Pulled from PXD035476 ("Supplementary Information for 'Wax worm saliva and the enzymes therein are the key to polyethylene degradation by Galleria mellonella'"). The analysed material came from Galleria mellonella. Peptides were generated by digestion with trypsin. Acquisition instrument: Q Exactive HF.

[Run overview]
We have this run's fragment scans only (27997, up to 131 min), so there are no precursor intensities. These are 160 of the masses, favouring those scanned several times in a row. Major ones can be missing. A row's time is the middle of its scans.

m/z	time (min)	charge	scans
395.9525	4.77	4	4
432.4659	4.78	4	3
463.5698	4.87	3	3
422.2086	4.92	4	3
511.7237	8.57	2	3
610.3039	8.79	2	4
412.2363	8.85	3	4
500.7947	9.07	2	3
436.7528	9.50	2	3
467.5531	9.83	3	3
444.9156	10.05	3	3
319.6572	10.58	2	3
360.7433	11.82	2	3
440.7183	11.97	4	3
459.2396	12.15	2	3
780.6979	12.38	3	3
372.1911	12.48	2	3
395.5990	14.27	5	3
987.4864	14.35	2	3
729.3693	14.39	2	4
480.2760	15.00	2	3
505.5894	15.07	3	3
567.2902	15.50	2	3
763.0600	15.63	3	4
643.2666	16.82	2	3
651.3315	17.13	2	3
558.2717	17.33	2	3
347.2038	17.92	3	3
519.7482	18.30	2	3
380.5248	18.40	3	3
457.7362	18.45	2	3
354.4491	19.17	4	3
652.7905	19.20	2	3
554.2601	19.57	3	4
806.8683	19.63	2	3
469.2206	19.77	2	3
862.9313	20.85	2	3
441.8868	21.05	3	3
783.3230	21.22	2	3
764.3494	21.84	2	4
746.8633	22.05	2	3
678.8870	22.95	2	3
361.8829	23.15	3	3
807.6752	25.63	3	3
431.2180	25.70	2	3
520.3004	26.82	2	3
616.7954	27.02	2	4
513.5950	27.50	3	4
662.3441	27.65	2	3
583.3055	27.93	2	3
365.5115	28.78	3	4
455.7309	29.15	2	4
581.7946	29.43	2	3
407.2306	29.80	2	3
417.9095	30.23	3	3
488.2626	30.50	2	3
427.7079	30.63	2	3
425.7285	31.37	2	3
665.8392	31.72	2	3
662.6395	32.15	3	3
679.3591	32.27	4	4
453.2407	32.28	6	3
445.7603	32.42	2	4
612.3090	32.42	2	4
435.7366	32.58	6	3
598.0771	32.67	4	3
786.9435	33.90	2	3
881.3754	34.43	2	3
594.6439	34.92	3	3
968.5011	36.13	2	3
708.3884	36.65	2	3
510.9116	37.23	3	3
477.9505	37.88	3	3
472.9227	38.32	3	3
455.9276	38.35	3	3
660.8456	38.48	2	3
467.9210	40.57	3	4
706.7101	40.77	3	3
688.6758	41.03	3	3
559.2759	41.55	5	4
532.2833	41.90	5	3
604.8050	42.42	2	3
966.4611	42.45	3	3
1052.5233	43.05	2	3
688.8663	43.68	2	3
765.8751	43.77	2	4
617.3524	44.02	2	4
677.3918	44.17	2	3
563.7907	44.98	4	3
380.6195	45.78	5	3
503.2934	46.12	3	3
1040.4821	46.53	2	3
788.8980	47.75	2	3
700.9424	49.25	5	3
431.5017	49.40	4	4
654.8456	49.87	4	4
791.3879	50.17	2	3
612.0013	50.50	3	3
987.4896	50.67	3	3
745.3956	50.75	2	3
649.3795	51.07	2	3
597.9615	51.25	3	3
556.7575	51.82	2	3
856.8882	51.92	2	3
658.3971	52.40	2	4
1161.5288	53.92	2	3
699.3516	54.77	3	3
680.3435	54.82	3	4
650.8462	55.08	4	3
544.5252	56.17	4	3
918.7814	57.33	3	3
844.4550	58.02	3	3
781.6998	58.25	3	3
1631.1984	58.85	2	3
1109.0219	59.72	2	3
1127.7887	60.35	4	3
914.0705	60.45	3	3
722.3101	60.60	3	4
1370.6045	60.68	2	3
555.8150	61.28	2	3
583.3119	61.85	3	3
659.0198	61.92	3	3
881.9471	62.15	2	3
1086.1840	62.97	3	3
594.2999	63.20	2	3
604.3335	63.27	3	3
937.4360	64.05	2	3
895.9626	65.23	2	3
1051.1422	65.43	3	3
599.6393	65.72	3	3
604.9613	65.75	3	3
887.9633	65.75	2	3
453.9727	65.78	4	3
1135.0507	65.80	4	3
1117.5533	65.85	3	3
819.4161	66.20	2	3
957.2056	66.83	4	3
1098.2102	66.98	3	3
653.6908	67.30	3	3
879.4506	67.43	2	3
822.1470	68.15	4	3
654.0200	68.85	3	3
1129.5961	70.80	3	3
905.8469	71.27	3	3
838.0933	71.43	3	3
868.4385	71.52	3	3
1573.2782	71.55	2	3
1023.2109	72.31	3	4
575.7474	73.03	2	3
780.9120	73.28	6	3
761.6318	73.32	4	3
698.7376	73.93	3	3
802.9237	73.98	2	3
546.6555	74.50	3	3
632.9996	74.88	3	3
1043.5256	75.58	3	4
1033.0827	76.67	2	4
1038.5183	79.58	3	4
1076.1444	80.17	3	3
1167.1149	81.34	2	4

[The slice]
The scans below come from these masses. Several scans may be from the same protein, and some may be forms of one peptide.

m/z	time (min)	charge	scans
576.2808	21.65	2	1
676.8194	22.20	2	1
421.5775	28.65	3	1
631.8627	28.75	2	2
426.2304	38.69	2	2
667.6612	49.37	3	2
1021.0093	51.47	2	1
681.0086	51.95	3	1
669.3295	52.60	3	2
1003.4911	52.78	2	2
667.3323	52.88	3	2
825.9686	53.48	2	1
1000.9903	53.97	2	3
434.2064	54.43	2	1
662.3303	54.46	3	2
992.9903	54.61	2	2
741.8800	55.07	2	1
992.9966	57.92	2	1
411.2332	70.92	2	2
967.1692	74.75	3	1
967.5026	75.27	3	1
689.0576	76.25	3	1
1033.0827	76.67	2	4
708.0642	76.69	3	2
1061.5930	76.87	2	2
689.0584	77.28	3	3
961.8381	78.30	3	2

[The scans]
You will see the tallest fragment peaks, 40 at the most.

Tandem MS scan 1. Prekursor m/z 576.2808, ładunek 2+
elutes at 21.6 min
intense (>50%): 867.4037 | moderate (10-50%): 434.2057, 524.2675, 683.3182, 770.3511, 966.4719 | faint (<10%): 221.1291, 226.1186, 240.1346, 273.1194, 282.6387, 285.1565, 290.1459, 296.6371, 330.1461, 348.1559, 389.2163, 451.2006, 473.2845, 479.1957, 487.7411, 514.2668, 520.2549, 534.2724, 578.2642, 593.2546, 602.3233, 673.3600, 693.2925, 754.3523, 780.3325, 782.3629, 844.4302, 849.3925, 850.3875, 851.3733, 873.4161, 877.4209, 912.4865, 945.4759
Matches:
  GQVPSYMVDR [secure]
Peaks accounted for:
mz,ion
273.12,y2-NH3
285.16,b3
290.15,y2
330.15,int PSY-H2O
348.16,int PSY
389.22,y3
434.21,y7++
479.20,int PSYM
520.25,y4
578.26,int PSYMV
683.32,y5
693.29,int PSYMVD
770.35,y6
849.39,y7-H2O
867.40,y7
966.47,y8

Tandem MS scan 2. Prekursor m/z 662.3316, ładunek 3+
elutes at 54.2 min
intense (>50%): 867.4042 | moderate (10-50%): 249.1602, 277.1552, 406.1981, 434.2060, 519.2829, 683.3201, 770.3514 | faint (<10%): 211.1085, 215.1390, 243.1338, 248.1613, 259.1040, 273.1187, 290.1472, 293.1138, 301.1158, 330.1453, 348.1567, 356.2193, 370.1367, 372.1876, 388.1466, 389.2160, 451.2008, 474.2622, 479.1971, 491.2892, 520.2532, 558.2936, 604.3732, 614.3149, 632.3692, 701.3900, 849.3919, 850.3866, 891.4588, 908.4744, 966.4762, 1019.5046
Relative to scan 1, the neutral mass is about 833.43 Da heavier. The peaks in common include scan 1's y2, y3, y4, y5, y6, y7, y7++ and y8.
Matches:
  IYELLSN[+0.9840]GQVPSYMVDR [probable]
Peaks accounted for:
mz,ion
215.14,int EL-CO
243.13,int EL
249.16,a2
273.12,y2-NH3
277.16,b2
290.15,y2
293.11,int YE
301.12,int N[+0.9840]GQ
330.15,int PSY-H2O
348.16,int PSY
356.22,int ELL
372.19,y3-NH3
388.15,int SN[+0.9840]GQ
389.22,y3
406.20,b3
434.21,y7++
479.20,int PSYM
491.29,a4
519.28,b4
520.25,y4
604.37,a5
632.37,b5
683.32,y5
701.39,b6-H2O
770.35,y6
849.39,y7-H2O
850.39,y7-NH3
867.40,y7
966.48,y8
1019.50,b9

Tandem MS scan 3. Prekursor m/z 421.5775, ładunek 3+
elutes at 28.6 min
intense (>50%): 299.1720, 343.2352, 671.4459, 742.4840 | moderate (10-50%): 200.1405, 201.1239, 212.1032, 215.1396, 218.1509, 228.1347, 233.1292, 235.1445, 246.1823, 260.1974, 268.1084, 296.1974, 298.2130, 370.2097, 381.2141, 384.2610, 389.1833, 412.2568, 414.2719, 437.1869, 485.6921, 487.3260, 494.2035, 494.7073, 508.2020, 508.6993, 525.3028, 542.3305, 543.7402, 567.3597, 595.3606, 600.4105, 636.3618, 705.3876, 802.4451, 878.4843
Matches:
  VVVYPYQAPVK [secure]
Peaks accounted for:
mz,ion
246.18,y2
298.21,b3
343.24,y3
389.18,int PYQ
414.27,y4
525.30,y5-NH3
542.33,y5
705.39,y6
802.45,y7

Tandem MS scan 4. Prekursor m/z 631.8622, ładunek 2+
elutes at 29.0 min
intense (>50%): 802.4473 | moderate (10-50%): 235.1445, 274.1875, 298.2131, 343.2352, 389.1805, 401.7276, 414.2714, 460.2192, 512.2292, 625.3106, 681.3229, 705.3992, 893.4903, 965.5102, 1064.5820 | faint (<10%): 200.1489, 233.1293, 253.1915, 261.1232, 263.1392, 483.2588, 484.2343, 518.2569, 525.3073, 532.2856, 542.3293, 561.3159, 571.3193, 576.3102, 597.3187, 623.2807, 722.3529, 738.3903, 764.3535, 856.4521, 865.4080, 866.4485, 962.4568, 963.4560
Same neutral mass as scan 3, at another charge and at about the same time. The peaks in common include scan 3's b3, y3, y4, y5, y6 and y7.
Matches:
  VVVYPYQAPVK [secure]
Peaks accounted for:
mz,ion
233.13,int YP-CO
235.14,int VY-CO
261.12,int YP
263.14,int VY
298.21,b3
343.24,y3
389.18,int PYQ
401.73,y7++
414.27,y4
460.22,int PYQA
483.26,y8++
525.31,y5-NH3
542.33,y5
705.40,y6
802.45,y7
965.51,y8
1064.58,y9

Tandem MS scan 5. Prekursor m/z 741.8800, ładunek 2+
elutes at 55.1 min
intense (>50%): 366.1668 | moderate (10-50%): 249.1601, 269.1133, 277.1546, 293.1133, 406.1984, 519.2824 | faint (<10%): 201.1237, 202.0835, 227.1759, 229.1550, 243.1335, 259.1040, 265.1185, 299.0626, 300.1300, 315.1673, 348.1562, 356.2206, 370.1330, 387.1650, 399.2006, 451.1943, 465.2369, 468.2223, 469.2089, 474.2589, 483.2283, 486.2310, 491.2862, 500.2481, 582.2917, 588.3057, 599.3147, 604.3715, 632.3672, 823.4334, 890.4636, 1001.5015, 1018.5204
Compared with scan 2, the neutral mass is about 502.23 Da lighter. Recurring here: scan 2's b2, b3, b4 and b5.
Matches:
  IYELLSNGQVPSY [secure]
Peaks accounted for:
mz,ion
201.12,int LS
202.08,int SN
227.18,int LL
243.13,int EL
249.16,a2
259.10,int SNG
265.12,int YE-CO
269.11,y2
277.15,b2
293.11,int YE
300.13,int NGQ
315.17,int LSN
348.16,y3-H2O
356.22,int ELL
366.17,y3
387.17,int SNGQ
399.20,int NGQV
406.20,b3
465.24,y4
491.29,a4
519.28,b4
604.37,a5
632.37,b5
890.46,b8
1001.50,b9-NH3
1018.52,b9

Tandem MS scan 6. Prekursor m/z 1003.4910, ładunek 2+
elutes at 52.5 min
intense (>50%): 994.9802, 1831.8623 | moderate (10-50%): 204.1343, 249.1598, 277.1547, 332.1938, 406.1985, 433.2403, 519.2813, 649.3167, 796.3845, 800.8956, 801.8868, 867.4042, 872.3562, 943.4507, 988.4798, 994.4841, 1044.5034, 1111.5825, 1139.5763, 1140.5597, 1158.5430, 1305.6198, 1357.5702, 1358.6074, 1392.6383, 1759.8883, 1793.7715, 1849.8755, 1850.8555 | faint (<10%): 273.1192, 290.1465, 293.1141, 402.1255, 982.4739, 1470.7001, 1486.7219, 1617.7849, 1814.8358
Matches: not identified

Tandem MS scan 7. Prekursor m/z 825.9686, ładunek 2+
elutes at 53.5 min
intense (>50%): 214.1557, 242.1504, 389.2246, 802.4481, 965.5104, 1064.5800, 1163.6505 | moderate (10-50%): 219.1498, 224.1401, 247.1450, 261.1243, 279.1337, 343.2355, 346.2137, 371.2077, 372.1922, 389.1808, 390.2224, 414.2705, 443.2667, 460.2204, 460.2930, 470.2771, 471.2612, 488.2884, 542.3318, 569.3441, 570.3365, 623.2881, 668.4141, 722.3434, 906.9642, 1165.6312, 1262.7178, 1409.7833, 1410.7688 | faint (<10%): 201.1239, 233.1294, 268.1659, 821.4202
Relative to scan 3, this peptide measures about 388.21 Da heavier. The peaks in common include that scan's y3, y4, y5 and y7.
Matches:
  QLFVVVYPYQAPVK [secure]
Peaks accounted for:
mz,ion
214.16,a2
219.15,int FV-CO
224.14,b2-H2O
233.13,int YP-CO
242.15,b2
247.15,int FV
261.12,int YP
268.17,int APV
343.24,y3
346.21,int FVV
371.21,b3-H2O
372.19,b3-NH3
389.18,int PYQ
414.27,y4
460.22,int PYQA
460.29,a4
470.28,b4-H2O
471.26,b4-NH3
488.29,b4
542.33,y5
569.34,b5-H2O
668.41,b6-H2O
802.45,y7
965.51,y8
1064.58,y9
1163.65,y10
1262.72,y11
1409.78,y12

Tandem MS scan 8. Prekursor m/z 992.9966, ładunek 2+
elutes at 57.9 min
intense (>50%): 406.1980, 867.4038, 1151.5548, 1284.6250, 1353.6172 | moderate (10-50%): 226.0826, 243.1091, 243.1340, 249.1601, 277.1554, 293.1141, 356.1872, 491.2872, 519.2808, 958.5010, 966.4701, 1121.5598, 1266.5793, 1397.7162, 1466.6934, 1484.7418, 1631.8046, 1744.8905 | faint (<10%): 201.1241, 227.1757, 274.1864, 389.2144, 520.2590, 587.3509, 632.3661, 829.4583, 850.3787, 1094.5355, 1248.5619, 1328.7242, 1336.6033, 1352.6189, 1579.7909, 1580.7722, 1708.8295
The same neutral mass as scan 2, in a different charge state, but 4 min later. Recurring here: that scan's b2, b3, b4, b5, y3, y4, y7 and y8.
Matches:
  IYELLSN[+0.9840]GQVPSYMVDR [secure]
Peaks accounted for:
mz,ion
201.12,int LS
227.18,int LL
243.13,int EL
249.16,a2
277.16,b2
293.11,int YE
389.21,y3
406.20,b3
491.29,a4
519.28,b4
520.26,y4
632.37,b5
850.38,y7-NH3
867.40,y7
966.47,y8
1094.54,y9
1151.55,y10
1248.56,y11-H2O
1266.58,y11
1336.60,y12-NH3
1353.62,y12
1466.69,y13
1579.79,y14
1708.83,y15

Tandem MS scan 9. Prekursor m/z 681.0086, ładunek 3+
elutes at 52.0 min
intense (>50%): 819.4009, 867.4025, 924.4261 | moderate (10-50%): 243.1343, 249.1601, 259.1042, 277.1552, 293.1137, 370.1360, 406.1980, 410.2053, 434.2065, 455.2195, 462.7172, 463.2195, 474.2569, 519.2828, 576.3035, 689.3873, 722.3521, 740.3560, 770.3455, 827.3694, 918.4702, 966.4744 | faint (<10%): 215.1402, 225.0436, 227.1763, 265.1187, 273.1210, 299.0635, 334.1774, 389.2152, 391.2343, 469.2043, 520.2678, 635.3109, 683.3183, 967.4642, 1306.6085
Relative to scan 8, the neutral mass is about 56.03 Da heavier. Recurring here: scan 8's y3, y7 and y8.
Matches:
  [+57.0215]-IYELLSNGQVPSYMVDR [uncertain]
  IYE[+57.0215]LLSNGQVPSYMVDR [outside chance]
Same sequence; the site is what is uncertain.
Peaks accounted for (first sequence):
mz,ion
259.10,int SNG
273.12,y2-NH3
334.18,b2
389.22,y3
406.20,int YEL
434.21,y7++
463.22,b3
519.28,int YELL
576.30,b4
683.32,y5
689.39,b5
770.35,y6
867.40,y7
966.47,y8

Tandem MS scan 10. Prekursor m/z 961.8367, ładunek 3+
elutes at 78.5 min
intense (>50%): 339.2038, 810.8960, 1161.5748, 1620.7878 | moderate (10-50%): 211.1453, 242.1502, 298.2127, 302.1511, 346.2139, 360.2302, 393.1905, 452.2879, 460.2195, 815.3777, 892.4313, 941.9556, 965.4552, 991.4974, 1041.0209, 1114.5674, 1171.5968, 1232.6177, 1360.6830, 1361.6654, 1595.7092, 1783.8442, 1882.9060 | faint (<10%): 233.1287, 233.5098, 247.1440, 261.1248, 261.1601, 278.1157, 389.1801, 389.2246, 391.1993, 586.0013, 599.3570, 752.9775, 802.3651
Matches:
  GFPLQLFVVVYPYQAPVKEWESMR [secure]
Peaks accounted for:
mz,ion
211.15,int PL
233.13,int YP-CO
242.15,int LQ
247.14,int FV
261.12,int YP
261.16,int LF
298.21,int VVV
302.15,b3
339.20,int PLQ
346.21,int FVV
360.23,int LFV
389.18,int PYQ
393.19,y3
452.29,int PLQL
460.22,int PYQA
599.36,int PLQLF
810.90,y13++
892.43,y14++
941.96,y15++
965.46,y7
991.50,y16++
1041.02,y17++
1114.57,y18++
1161.57,y9
1232.62,y10
1360.68,y11
1620.79,y13
1783.84,y14
1882.91,y15

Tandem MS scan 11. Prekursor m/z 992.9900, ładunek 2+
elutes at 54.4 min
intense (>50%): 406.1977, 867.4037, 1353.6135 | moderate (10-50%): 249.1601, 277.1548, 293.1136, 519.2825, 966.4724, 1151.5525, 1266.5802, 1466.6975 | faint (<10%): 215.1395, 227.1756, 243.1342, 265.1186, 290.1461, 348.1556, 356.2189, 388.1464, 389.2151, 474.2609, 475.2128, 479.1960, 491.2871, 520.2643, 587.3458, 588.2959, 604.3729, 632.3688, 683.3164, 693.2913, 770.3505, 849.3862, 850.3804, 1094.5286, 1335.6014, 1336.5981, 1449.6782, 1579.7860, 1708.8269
Same neutral mass as scan 2, at another charge and at about the same time. Recurring here: scan 2's b4, b5, y2, y3, y5, y6, y7 and y8.
Matches:
  IYELLSN[+0.9840]GQVPSYMVDR [secure]
Peaks accounted for:
mz,ion
215.14,int EL-CO
227.18,int LL
243.13,int EL
249.16,a2
265.12,int YE-CO
277.15,b2
290.15,y2
293.11,int YE
348.16,int PSY
356.22,int ELL
388.15,int SN[+0.9840]GQ
389.22,y3
406.20,b3
479.20,int PSYM
491.29,a4
519.28,b4
604.37,a5
632.37,b5
683.32,y5
693.29,int PSYMVD
770.35,y6
849.39,y7-H2O
850.38,y7-NH3
867.40,y7
966.47,y8
1094.53,y9
1151.55,y10
1266.58,y11
1335.60,y12-H2O
1336.60,y12-H2O M+1
1353.61,y12
1449.68,y13-NH3
1466.70,y13
1579.79,y14
1708.83,y15

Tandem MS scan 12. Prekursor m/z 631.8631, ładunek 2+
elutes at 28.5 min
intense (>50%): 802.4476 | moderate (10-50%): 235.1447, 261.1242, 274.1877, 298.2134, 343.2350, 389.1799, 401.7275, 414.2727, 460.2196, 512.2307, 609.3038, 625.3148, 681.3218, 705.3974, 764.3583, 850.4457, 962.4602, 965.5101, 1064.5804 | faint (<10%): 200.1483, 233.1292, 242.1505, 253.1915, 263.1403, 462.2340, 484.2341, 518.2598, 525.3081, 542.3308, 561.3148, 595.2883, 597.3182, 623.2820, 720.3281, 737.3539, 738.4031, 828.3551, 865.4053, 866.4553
Same neutral mass as scan 3, at another charge and at about the same time. The peaks in common include that scan's b3, y3, y4, y5, y6 and y7.
Matches:
  VVVYPYQAPVK [secure]
Peaks accounted for:
mz,ion
233.13,int YP-CO
235.14,int VY-CO
261.12,int YP
263.14,int VY
298.21,b3
343.24,y3
389.18,int PYQ
401.73,y7++
414.27,y4
460.22,int PYQA
525.31,y5-NH3
542.33,y5
705.40,y6
802.45,y7
965.51,y8
1064.58,y9

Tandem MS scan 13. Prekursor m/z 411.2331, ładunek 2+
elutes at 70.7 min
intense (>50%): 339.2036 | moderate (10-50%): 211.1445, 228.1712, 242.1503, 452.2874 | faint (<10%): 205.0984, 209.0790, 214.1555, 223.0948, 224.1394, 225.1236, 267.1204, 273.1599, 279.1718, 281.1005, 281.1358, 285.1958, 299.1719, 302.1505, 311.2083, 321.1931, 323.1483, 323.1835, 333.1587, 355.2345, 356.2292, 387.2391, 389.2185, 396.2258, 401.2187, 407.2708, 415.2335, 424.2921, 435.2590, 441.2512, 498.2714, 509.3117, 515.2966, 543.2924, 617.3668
Matches:
  GFPLQLF [outside chance]
Peaks accounted for:
mz,ion
205.10,b2
279.17,y2
302.15,b3
387.24,a4
389.22,y3-H2O
415.23,b4
515.30,a5
543.29,b5
617.37,y5

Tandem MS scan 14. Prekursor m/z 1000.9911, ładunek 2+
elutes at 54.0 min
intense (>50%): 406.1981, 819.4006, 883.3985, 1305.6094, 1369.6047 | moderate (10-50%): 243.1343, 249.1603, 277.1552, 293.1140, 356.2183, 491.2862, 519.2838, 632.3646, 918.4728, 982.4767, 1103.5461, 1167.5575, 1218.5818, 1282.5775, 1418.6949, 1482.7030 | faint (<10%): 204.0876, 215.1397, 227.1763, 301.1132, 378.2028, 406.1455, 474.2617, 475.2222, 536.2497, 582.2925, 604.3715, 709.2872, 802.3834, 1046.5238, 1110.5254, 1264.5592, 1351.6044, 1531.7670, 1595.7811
Compared with scan 8, this peptide measures about 15.99 Da heavier. The peaks in common include that scan's b2, b3, b4 and b5. Moved by the same mass: scan 8's y4 to 536.25, y7 to 883.40, y8 to 982.48, y9 to 1110.53, y10 to 1167.56.
Matches:
  IYELLSN[+0.9840]GQVPSYM[+15.9949]VDR [secure]
Peaks accounted for:
mz,ion
215.14,int EL-CO
227.18,int LL
243.13,int EL
249.16,a2
277.16,b2
293.11,int YE
301.11,int N[+0.9840]GQ
356.22,int ELL
378.20,a3
406.20,b3
491.29,a4
519.28,b4
536.25,y4
604.37,a5
632.36,b5
709.29,int PSYM[+15.9949]VD
819.40,y7-CH4SO
883.40,y7
918.47,y8-CH4SO
982.48,y8
1046.52,y9-CH4SO
1103.55,y10-CH4SO
1110.53,y9
1167.56,y10
1218.58,y11-CH4SO
1264.56,y11-H2O
1282.58,y11
1305.61,y12-CH4SO
1351.60,y12-H2O
1369.60,y12
1418.69,y13-CH4SO
1482.70,y13
1595.78,y14

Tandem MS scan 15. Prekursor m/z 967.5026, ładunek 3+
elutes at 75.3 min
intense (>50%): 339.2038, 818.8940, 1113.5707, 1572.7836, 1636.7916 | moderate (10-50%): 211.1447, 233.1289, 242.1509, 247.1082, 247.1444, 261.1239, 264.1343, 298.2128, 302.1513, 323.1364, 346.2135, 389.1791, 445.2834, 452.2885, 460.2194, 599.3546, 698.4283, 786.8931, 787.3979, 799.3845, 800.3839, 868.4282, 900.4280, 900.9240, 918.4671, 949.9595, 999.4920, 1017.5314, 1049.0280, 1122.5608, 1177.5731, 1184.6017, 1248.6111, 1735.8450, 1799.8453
Matches:
  GFPLQLFVVVYPYQAPVKEWESM[+15.9949]R via the M+1 peak [probable]
Peaks accounted for:
mz,ion
298.21,int VVV
302.15,b3
339.20,int PLQ
346.21,int FVV
445.28,int FVVV
452.29,int PLQL
460.22,int PYQA
599.35,int PLQLF
698.43,int PLQLFV
786.89,y13-CH4SO++
787.40,y13-CH4SO++ M+1
818.89,y13++
868.43,y14-CH4SO++
900.43,y14++
900.92,y14++ M+1
949.96,y15++
999.49,y16++
1049.03,y17++
1113.57,y18-H2O++
1122.56,y18++
1177.57,y9
1184.60,y10-CH4SO
1248.61,y10
1572.78,y13-CH4SO
1636.79,y13
1735.85,y14-CH4SO
1799.85,y14

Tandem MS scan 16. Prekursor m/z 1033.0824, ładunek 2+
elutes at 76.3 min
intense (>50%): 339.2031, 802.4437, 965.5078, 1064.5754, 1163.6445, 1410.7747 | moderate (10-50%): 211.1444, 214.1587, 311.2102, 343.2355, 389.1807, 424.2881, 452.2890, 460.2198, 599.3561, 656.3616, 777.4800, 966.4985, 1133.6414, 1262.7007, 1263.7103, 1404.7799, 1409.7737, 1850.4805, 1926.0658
Relative to scan 7, this peptide measures about 414.23 Da heavier. Recurring here: scan 7's y3, y7, y8, y9, y10, y11 and y12.
Matches:
  GFPLQLFVVVYPYQAPVK [probable]
Peaks accounted for:
mz,ion
211.14,int PL
339.20,int PLQ
343.24,y3
389.18,int PYQ
452.29,int PLQL
460.22,int PYQA
599.36,int PLQLF
802.44,y7
965.51,y8
1064.58,y9
1163.64,y10
1262.70,y11
1263.71,b11
1409.77,y12

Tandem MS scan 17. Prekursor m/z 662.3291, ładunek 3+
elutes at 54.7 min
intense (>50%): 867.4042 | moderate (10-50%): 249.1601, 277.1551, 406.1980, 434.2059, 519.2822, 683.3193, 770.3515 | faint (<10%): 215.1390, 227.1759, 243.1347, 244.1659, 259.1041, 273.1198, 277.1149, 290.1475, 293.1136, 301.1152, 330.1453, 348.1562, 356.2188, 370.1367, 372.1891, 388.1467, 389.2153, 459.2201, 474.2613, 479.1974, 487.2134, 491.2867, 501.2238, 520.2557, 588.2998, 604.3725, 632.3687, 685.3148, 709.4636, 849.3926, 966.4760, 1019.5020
The same neutral mass as scan 11, at another charge and at about the same time. Recurring here: scan 11's b4, b5, y2, y3, y5, y6, y7 and y8.
Matches:
  IYELLSN[+0.9840]GQVPSYMVDR [probable]
Peaks accounted for:
mz,ion
215.14,int EL-CO
227.18,int LL
243.13,int EL
249.16,a2
273.12,y2-NH3
277.16,b2
290.15,y2
293.11,int YE
301.12,int N[+0.9840]GQ
330.15,int PSY-H2O
348.16,int PSY
356.22,int ELL
372.19,y3-NH3
388.15,int SN[+0.9840]GQ
389.22,y3
406.20,b3
434.21,y7++
479.20,int PSYM
491.29,a4
519.28,b4
520.26,y4
604.37,a5
632.37,b5
683.32,y5
770.35,y6
849.39,y7-H2O
867.40,y7
966.48,y8
1019.50,b9

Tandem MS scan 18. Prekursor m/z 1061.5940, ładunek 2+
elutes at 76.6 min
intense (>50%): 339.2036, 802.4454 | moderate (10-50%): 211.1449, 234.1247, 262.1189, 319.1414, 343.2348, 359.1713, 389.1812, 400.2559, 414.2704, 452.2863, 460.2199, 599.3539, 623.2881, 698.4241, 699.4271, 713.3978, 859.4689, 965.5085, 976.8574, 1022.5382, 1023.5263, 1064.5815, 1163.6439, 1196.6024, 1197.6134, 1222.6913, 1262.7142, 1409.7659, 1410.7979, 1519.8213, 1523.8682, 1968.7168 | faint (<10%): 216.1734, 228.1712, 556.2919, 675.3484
Against scan 16, the neutral mass is about 57.02 Da heavier. Shared peaks include scan 16's y3, y7, y8, y9, y10 and y11.
Matches:
  [+57.0215]-GFPLQLFVVVYPYQAPVK [favoured]
Peaks accounted for:
mz,ion
211.14,int PL
228.17,y2-H2O
234.12,a2
262.12,b2
339.20,int PLQ
343.23,y3
359.17,b3
389.18,int PYQ
414.27,y4
452.29,int PLQL
460.22,int PYQA
599.35,int PLQLF
698.42,int PLQLFV
713.40,b6
802.45,y7
965.51,y8
1064.58,y9
1163.64,y10
1262.71,y11

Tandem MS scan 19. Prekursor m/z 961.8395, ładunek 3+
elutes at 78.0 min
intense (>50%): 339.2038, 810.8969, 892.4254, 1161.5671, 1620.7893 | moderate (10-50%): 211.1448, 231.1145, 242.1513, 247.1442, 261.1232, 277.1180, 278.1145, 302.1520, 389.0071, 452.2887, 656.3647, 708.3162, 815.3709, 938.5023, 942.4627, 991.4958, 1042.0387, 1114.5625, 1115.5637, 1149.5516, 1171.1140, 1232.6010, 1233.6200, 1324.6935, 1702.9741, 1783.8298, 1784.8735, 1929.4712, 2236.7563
Same precursor as scan 10. Recurring here: scan 10's y9, y10, y13, y13++, y14, y14++, y16++ and y18++.
Matches:
  GFPLQLFVVVYPYQAPVKEWESMR [probable]
Peaks accounted for:
mz,ion
211.14,int PL
242.15,int LQ
247.14,int FV
261.12,int YP
302.15,b3
339.20,int PLQ
452.29,int PLQL
656.36,b6
708.32,y5
810.90,y13++
892.43,y14++
991.50,y16++
1114.56,y18++
1161.57,y9
1171.11,y19++
1232.60,y10
1620.79,y13
1783.83,y14

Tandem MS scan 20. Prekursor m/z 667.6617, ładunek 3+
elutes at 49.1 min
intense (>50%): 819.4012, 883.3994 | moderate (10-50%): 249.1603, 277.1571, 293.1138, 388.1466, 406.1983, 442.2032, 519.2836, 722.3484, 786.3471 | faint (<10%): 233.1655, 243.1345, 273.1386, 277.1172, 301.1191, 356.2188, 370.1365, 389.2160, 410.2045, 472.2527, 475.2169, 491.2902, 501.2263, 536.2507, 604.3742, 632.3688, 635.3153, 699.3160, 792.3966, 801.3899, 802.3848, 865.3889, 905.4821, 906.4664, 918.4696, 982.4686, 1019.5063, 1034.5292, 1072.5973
The same neutral mass as scan 14, in a different charge state, but 5 min earlier. The peaks in common include scan 14's b2, b3, b4, b5, y4, y7 and y8.
Matches:
  IYELLSN[+0.9840]GQVPSYM[+15.9949]VDR [probable]
Peaks accounted for:
mz,ion
243.13,int EL
249.16,a2
277.16,b2
293.11,int YE
356.22,int ELL
388.15,int SN[+0.9840]GQ
389.22,y3
406.20,b3
410.20,y7-CH4SO++
442.20,y7++
472.25,y4-CH4SO
491.29,a4
519.28,b4
536.25,y4
604.37,a5
632.37,b5
635.32,y5-CH4SO
699.32,y5
722.35,y6-CH4SO
786.35,y6
819.40,y7-CH4SO
865.39,y7-H2O
883.40,y7
918.47,y8-CH4SO
982.47,y8
1019.51,b9

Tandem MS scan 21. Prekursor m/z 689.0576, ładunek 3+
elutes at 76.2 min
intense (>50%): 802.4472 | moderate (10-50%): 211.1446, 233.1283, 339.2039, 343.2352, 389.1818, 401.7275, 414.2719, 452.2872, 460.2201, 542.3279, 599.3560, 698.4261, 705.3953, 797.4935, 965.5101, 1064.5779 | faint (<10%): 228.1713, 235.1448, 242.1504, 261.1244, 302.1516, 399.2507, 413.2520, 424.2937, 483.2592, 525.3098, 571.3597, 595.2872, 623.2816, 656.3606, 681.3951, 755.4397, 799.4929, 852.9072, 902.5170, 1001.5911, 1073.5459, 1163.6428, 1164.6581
The same neutral mass as scan 16, in a different charge state and at about the same time. The peaks in common include scan 16's y3, y7, y8, y9 and y10.
Matches:
  GFPLQLFVVVYPYQAPVK [secure]
Peaks accounted for:
mz,ion
211.14,int PL
228.17,y2-H2O
233.13,int YP-CO
242.15,int LQ
261.12,int YP
302.15,b3
339.20,int PLQ
343.24,y3
389.18,int PYQ
401.73,y7++
414.27,y4
452.29,int PLQL
460.22,int PYQA
483.26,y8++
525.31,y5-NH3
542.33,y5
599.36,int PLQLF
698.43,int PLQLFV
705.40,y6
802.45,y7
902.52,b8
965.51,y8
1001.59,b9
1064.58,y9
1163.64,y10

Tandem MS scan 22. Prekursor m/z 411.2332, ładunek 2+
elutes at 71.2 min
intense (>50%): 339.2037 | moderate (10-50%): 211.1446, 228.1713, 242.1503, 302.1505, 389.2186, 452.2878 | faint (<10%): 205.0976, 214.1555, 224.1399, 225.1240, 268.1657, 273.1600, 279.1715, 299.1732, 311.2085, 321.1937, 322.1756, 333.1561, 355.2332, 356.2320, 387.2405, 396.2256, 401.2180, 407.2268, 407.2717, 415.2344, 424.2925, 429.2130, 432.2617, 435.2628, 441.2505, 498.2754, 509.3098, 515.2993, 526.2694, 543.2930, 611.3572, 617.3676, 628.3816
Matches:
  GFPLQLF [outside chance]
Peaks accounted for:
mz,ion
205.10,b2
279.17,y2
302.15,b3
387.24,a4
389.22,y3-H2O
407.23,y3
415.23,b4
515.30,a5
526.27,b5-NH3
543.29,b5
617.37,y5

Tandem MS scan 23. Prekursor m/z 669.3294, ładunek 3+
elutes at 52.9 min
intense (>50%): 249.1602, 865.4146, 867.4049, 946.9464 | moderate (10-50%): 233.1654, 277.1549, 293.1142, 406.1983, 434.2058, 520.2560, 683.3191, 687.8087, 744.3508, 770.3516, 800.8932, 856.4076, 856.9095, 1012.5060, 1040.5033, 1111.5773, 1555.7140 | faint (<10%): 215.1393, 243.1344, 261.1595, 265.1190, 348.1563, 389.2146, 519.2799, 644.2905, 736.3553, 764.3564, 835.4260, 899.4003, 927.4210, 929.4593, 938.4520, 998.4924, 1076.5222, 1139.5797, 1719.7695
Matches: unidentified

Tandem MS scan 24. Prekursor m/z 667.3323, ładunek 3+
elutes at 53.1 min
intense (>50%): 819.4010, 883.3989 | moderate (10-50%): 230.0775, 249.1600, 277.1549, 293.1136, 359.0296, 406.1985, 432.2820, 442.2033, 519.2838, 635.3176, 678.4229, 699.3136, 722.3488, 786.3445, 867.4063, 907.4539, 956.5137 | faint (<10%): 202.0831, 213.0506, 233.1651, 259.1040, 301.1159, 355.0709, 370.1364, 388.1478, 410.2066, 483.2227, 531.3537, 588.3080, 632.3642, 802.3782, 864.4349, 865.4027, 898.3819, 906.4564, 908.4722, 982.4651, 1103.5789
Relative to scan 20, the neutral mass is about 0.99 Da lighter. The peaks in common include scan 20's b3, b4, b5, y5, y6, y7, y7++ and y8.
Matches:
  IYELLSNGQVPSYM[+15.9949]VDR [secure]
Peaks accounted for:
mz,ion
202.08,int SN
249.16,a2
259.10,int SNG
277.15,b2
293.11,int YE
406.20,b3
410.21,y7-CH4SO++
442.20,y7++
483.22,y8-NH3++
519.28,b4
632.36,b5
635.32,y5-CH4SO
699.31,y5
722.35,y6-CH4SO
786.34,y6
819.40,y7-CH4SO
883.40,y7
982.47,y8

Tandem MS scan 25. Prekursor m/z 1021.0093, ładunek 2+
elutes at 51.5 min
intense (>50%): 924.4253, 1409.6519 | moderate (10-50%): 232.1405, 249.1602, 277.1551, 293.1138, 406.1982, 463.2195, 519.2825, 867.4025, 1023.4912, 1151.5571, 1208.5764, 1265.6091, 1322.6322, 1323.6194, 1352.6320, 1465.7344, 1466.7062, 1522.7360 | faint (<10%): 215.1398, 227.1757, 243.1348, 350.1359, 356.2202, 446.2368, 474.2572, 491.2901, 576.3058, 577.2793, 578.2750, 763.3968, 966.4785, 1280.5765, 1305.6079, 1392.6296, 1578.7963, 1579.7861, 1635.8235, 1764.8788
Matches: no peptide assigned

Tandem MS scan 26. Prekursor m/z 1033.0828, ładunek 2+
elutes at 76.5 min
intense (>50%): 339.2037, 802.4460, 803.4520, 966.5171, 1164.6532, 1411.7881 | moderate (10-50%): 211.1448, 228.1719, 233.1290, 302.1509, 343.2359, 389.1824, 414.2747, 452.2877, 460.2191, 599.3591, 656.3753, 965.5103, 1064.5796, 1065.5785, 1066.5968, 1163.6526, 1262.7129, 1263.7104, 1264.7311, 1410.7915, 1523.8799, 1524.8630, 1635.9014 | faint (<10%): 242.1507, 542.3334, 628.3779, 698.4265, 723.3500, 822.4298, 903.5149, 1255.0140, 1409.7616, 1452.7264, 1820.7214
Same neutral mass as scan 21, in a different charge state and at about the same time. Shared peaks include that scan's b3, y3, y4, y5, y7, y8, y9 and y10.
Matches:
  GFPLQLFVVVYPYQAPVK [secure]
Peaks accounted for:
mz,ion
228.17,y2-H2O
302.15,b3
339.20,int PLQ
343.24,y3
389.18,int PYQ
414.27,y4
452.29,int PLQL
460.22,int PYQA
542.33,y5
599.36,int PLQLF
656.38,b6
698.43,int PLQLFV
802.45,y7
803.45,b7
965.51,y8
1064.58,y9
1065.58,y9 M+1
1163.65,y10
1262.71,y11
1263.71,b11
1409.76,y12

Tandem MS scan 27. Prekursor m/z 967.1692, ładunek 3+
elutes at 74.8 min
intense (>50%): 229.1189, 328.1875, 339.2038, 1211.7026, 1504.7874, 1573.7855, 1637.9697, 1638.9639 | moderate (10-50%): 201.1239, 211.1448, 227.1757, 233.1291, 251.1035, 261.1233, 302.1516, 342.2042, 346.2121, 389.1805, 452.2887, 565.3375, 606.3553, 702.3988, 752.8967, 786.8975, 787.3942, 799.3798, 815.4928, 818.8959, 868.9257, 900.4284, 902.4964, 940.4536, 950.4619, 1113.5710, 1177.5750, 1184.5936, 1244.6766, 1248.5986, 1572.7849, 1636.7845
Relative to scan 19, this peptide measures about 15.99 Da heavier. The peaks in common include that scan's b3. Shifted by that mass, divided by the ion's charge: scan 19's y9 to 1177.58, y10 to 1248.60, y13 to 1636.78, y13++ to 818.90, y14++ to 900.43.
Matches:
  GFPLQLFVVVYPYQAPVKEWESM[+15.9949]R [probable]
Peaks accounted for:
mz,ion
302.15,b3
786.90,y13-CH4SO++
787.39,y13-CH4SO++ M+1
818.90,y13++
900.43,y14++
1113.57,y18-H2O++
1177.58,y9
1248.60,y10
1572.78,y13-CH4SO
1573.79,y13-CH4SO M+1
1636.78,y13

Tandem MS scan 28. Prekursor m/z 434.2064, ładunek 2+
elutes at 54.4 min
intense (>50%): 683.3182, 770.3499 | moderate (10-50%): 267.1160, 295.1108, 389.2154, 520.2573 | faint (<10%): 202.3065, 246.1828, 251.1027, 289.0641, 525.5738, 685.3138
Against scan 1, this peptide measures about 284.15 Da lighter. The peaks in common include scan 1's y3, y4, y5 and y6.
Matches:
  PSYMVDR [secure]
Peaks accounted for:
mz,ion
251.10,int SY
267.12,int YM-CO
295.11,int YM
389.22,y3
520.26,y4
683.32,y5
770.35,y6

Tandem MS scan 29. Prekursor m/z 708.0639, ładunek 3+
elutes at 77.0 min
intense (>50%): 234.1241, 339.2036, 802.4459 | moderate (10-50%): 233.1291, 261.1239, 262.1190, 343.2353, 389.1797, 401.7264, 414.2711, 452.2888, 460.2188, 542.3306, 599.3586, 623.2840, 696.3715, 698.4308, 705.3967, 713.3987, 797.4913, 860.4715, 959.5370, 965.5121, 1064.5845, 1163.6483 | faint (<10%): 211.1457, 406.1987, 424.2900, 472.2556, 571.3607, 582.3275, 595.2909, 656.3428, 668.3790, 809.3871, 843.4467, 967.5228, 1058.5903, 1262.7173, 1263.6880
Compared with scan 26, this peptide measures about 57.02 Da heavier. The peaks in common include scan 26's y3, y4, y5, y7, y8, y9, y10 and y11. Shifted by that mass: scan 26's b6 to 713.40, b7 to 860.47.
Matches:
  [+57.0215]-GFPLQLFVVVYPYQAPVK [uncertain]
Peaks accounted for:
mz,ion
211.15,int PL
233.13,int YP-CO
234.12,a2
261.12,int YP
262.12,b2
339.20,int PLQ
343.24,y3
389.18,int PYQ
401.73,y7++
414.27,y4
452.29,int PLQL
460.22,int PYQA
472.26,b4
542.33,y5
582.33,y10++
599.36,int PLQLF
656.34,int PYQAPV
696.37,b6-NH3
705.40,y6
713.40,b6
802.45,y7
843.45,b7-NH3
860.47,b7
959.54,b8
965.51,y8
1064.58,y9
1163.65,y10
1262.72,y11

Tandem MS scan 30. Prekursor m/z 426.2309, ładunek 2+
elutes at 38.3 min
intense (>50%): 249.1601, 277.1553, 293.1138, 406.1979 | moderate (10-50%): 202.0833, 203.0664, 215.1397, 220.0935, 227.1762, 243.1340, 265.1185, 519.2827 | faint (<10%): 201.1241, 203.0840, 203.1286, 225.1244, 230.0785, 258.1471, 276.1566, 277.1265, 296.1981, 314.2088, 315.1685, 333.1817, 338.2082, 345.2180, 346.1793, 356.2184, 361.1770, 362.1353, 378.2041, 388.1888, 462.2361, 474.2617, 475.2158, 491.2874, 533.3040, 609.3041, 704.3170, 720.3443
Against scan 5, the neutral mass is about 631.30 Da lighter. Shared peaks include scan 5's b2, b3 and b4.
Matches:
  IYELLSN [probable]
Peaks accounted for:
mz,ion
201.12,int LS
202.08,y2-H2O
203.07,y2-NH3
215.14,int EL-CO
220.09,y2
225.12,int EL-H2O
227.18,int LL
243.13,int EL
249.16,a2
265.12,int YE-CO
277.16,b2
293.11,int YE
296.20,int LLS-H2O
314.21,int LLS
315.17,y3-H2O
333.18,y3
338.21,int ELL-H2O
356.22,int ELL
378.20,a3
388.19,b3-H2O
406.20,b3
491.29,a4
519.28,b4

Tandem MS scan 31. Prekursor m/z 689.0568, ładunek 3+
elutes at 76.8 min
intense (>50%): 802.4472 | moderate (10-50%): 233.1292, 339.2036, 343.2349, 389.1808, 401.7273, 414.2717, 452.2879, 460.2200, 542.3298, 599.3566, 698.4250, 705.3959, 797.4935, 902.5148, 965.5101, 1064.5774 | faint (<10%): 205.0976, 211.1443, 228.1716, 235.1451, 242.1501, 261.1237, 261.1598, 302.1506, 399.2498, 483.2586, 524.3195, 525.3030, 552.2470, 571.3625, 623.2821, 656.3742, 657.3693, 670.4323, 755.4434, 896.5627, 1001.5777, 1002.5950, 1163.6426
The same neutral mass as scan 16, in a different charge state. Recurring here: that scan's y3, y7, y8, y9 and y10.
Matches:
  GFPLQLFVVVYPYQAPVK [secure]
Peaks accounted for:
mz,ion
205.10,b2
211.14,int PL
228.17,y2-H2O
233.13,int YP-CO
242.15,int LQ
261.12,int YP
261.16,int LF
302.15,b3
339.20,int PLQ
343.23,y3
389.18,int PYQ
401.73,y7++
414.27,y4
452.29,int PLQL
460.22,int PYQA
483.26,y8++
525.30,y5-NH3
542.33,y5
552.25,int YPYQ
599.36,int PLQLF
656.37,b6
698.43,int PLQLFV
705.40,y6
802.45,y7
902.51,b8
965.51,y8
1001.58,b9
1064.58,y9
1163.64,y10

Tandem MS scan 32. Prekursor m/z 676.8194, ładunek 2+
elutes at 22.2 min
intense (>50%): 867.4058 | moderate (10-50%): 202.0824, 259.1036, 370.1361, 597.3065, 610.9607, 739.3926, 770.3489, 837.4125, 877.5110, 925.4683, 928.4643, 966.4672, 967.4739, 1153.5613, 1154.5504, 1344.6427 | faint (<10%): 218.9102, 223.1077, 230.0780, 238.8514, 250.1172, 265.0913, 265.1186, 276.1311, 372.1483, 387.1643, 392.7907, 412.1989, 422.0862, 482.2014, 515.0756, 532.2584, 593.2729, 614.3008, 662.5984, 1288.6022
Relative to scan 1, this peptide measures about 201.08 Da heavier. The peaks in common include that scan's y6, y7 and y8.
Matches:
  SNGQVPSYMVDR [probable]
Peaks accounted for:
mz,ion
202.08,b2
259.10,b3
370.14,b4-NH3
387.16,b4
770.35,y6
867.41,y7
966.47,y8
967.47,y8 M+1

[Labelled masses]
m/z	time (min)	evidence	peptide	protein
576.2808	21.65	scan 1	GQVPSYMVDR	LOC113516268
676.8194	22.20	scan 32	SNGQVPSYMVDR	LOC113516268
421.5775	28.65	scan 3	VVVYPYQAPVK	LOC113516268
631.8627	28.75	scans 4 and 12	VVVYPYQAPVK	LOC113516268
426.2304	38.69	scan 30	IYELLSN	LOC113516268
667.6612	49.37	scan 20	IYELLSN[+0.9840]GQVPSYM[+15.9949]VDR	LOC113516268
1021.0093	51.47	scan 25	not assigned	-
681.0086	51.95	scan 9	[+57.0215]-IYELLSNGQVPSYMVDR (uncertain)	LOC113516268, if the peptide is right
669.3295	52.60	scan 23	not assigned	-
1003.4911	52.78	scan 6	not assigned	-
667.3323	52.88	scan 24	IYELLSNGQVPSYM[+15.9949]VDR	LOC113516268
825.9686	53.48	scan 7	QLFVVVYPYQAPVK	LOC113516268
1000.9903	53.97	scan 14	IYELLSN[+0.9840]GQVPSYM[+15.9949]VDR	LOC113516268
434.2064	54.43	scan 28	PSYMVDR	LOC113516268
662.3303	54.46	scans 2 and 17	IYELLSN[+0.9840]GQVPSYMVDR	LOC113516268
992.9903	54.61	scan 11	IYELLSN[+0.9840]GQVPSYMVDR	LOC113516268
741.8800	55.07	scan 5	IYELLSNGQVPSY	LOC113516268
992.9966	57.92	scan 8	IYELLSN[+0.9840]GQVPSYMVDR	LOC113516268
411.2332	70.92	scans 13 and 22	GFPLQLF (only a guess)	LOC113516268, if the peptide is right
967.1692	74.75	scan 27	GFPLQLFVVVYPYQAPVKEWESM[+15.9949]R	LOC113516268
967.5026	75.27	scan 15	GFPLQLFVVVYPYQAPVKEWESM[+15.9949]R via the M+1 peak	LOC113516268
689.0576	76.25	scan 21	GFPLQLFVVVYPYQAPVK	LOC113516268
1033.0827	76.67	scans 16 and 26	GFPLQLFVVVYPYQAPVK	LOC113516268
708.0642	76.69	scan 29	[+57.0215]-GFPLQLFVVVYPYQAPVK (uncertain)	LOC113516268, if the peptide is right
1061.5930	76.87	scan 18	[+57.0215]-GFPLQLFVVVYPYQAPVK (uncertain)	LOC113516268, if the peptide is right
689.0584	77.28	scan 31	GFPLQLFVVVYPYQAPVK	LOC113516268
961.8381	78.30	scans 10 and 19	GFPLQLFVVVYPYQAPVKEWESMR	LOC113516268

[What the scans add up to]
- Scans 1, 2, 3, 4, 5, 7, 8, 10, 11, 12, 14, 15, 16, 17, 19, 20, 21, 24, 26, 27, 28, 30, 31 and 32: 10 peptides of Arylphorin (LOC113516268, Q24995). These scans cover residues 589-605 and 622-645 of its 702 residues. Scans 9, 13, 18, 22 and 29 may belong here too.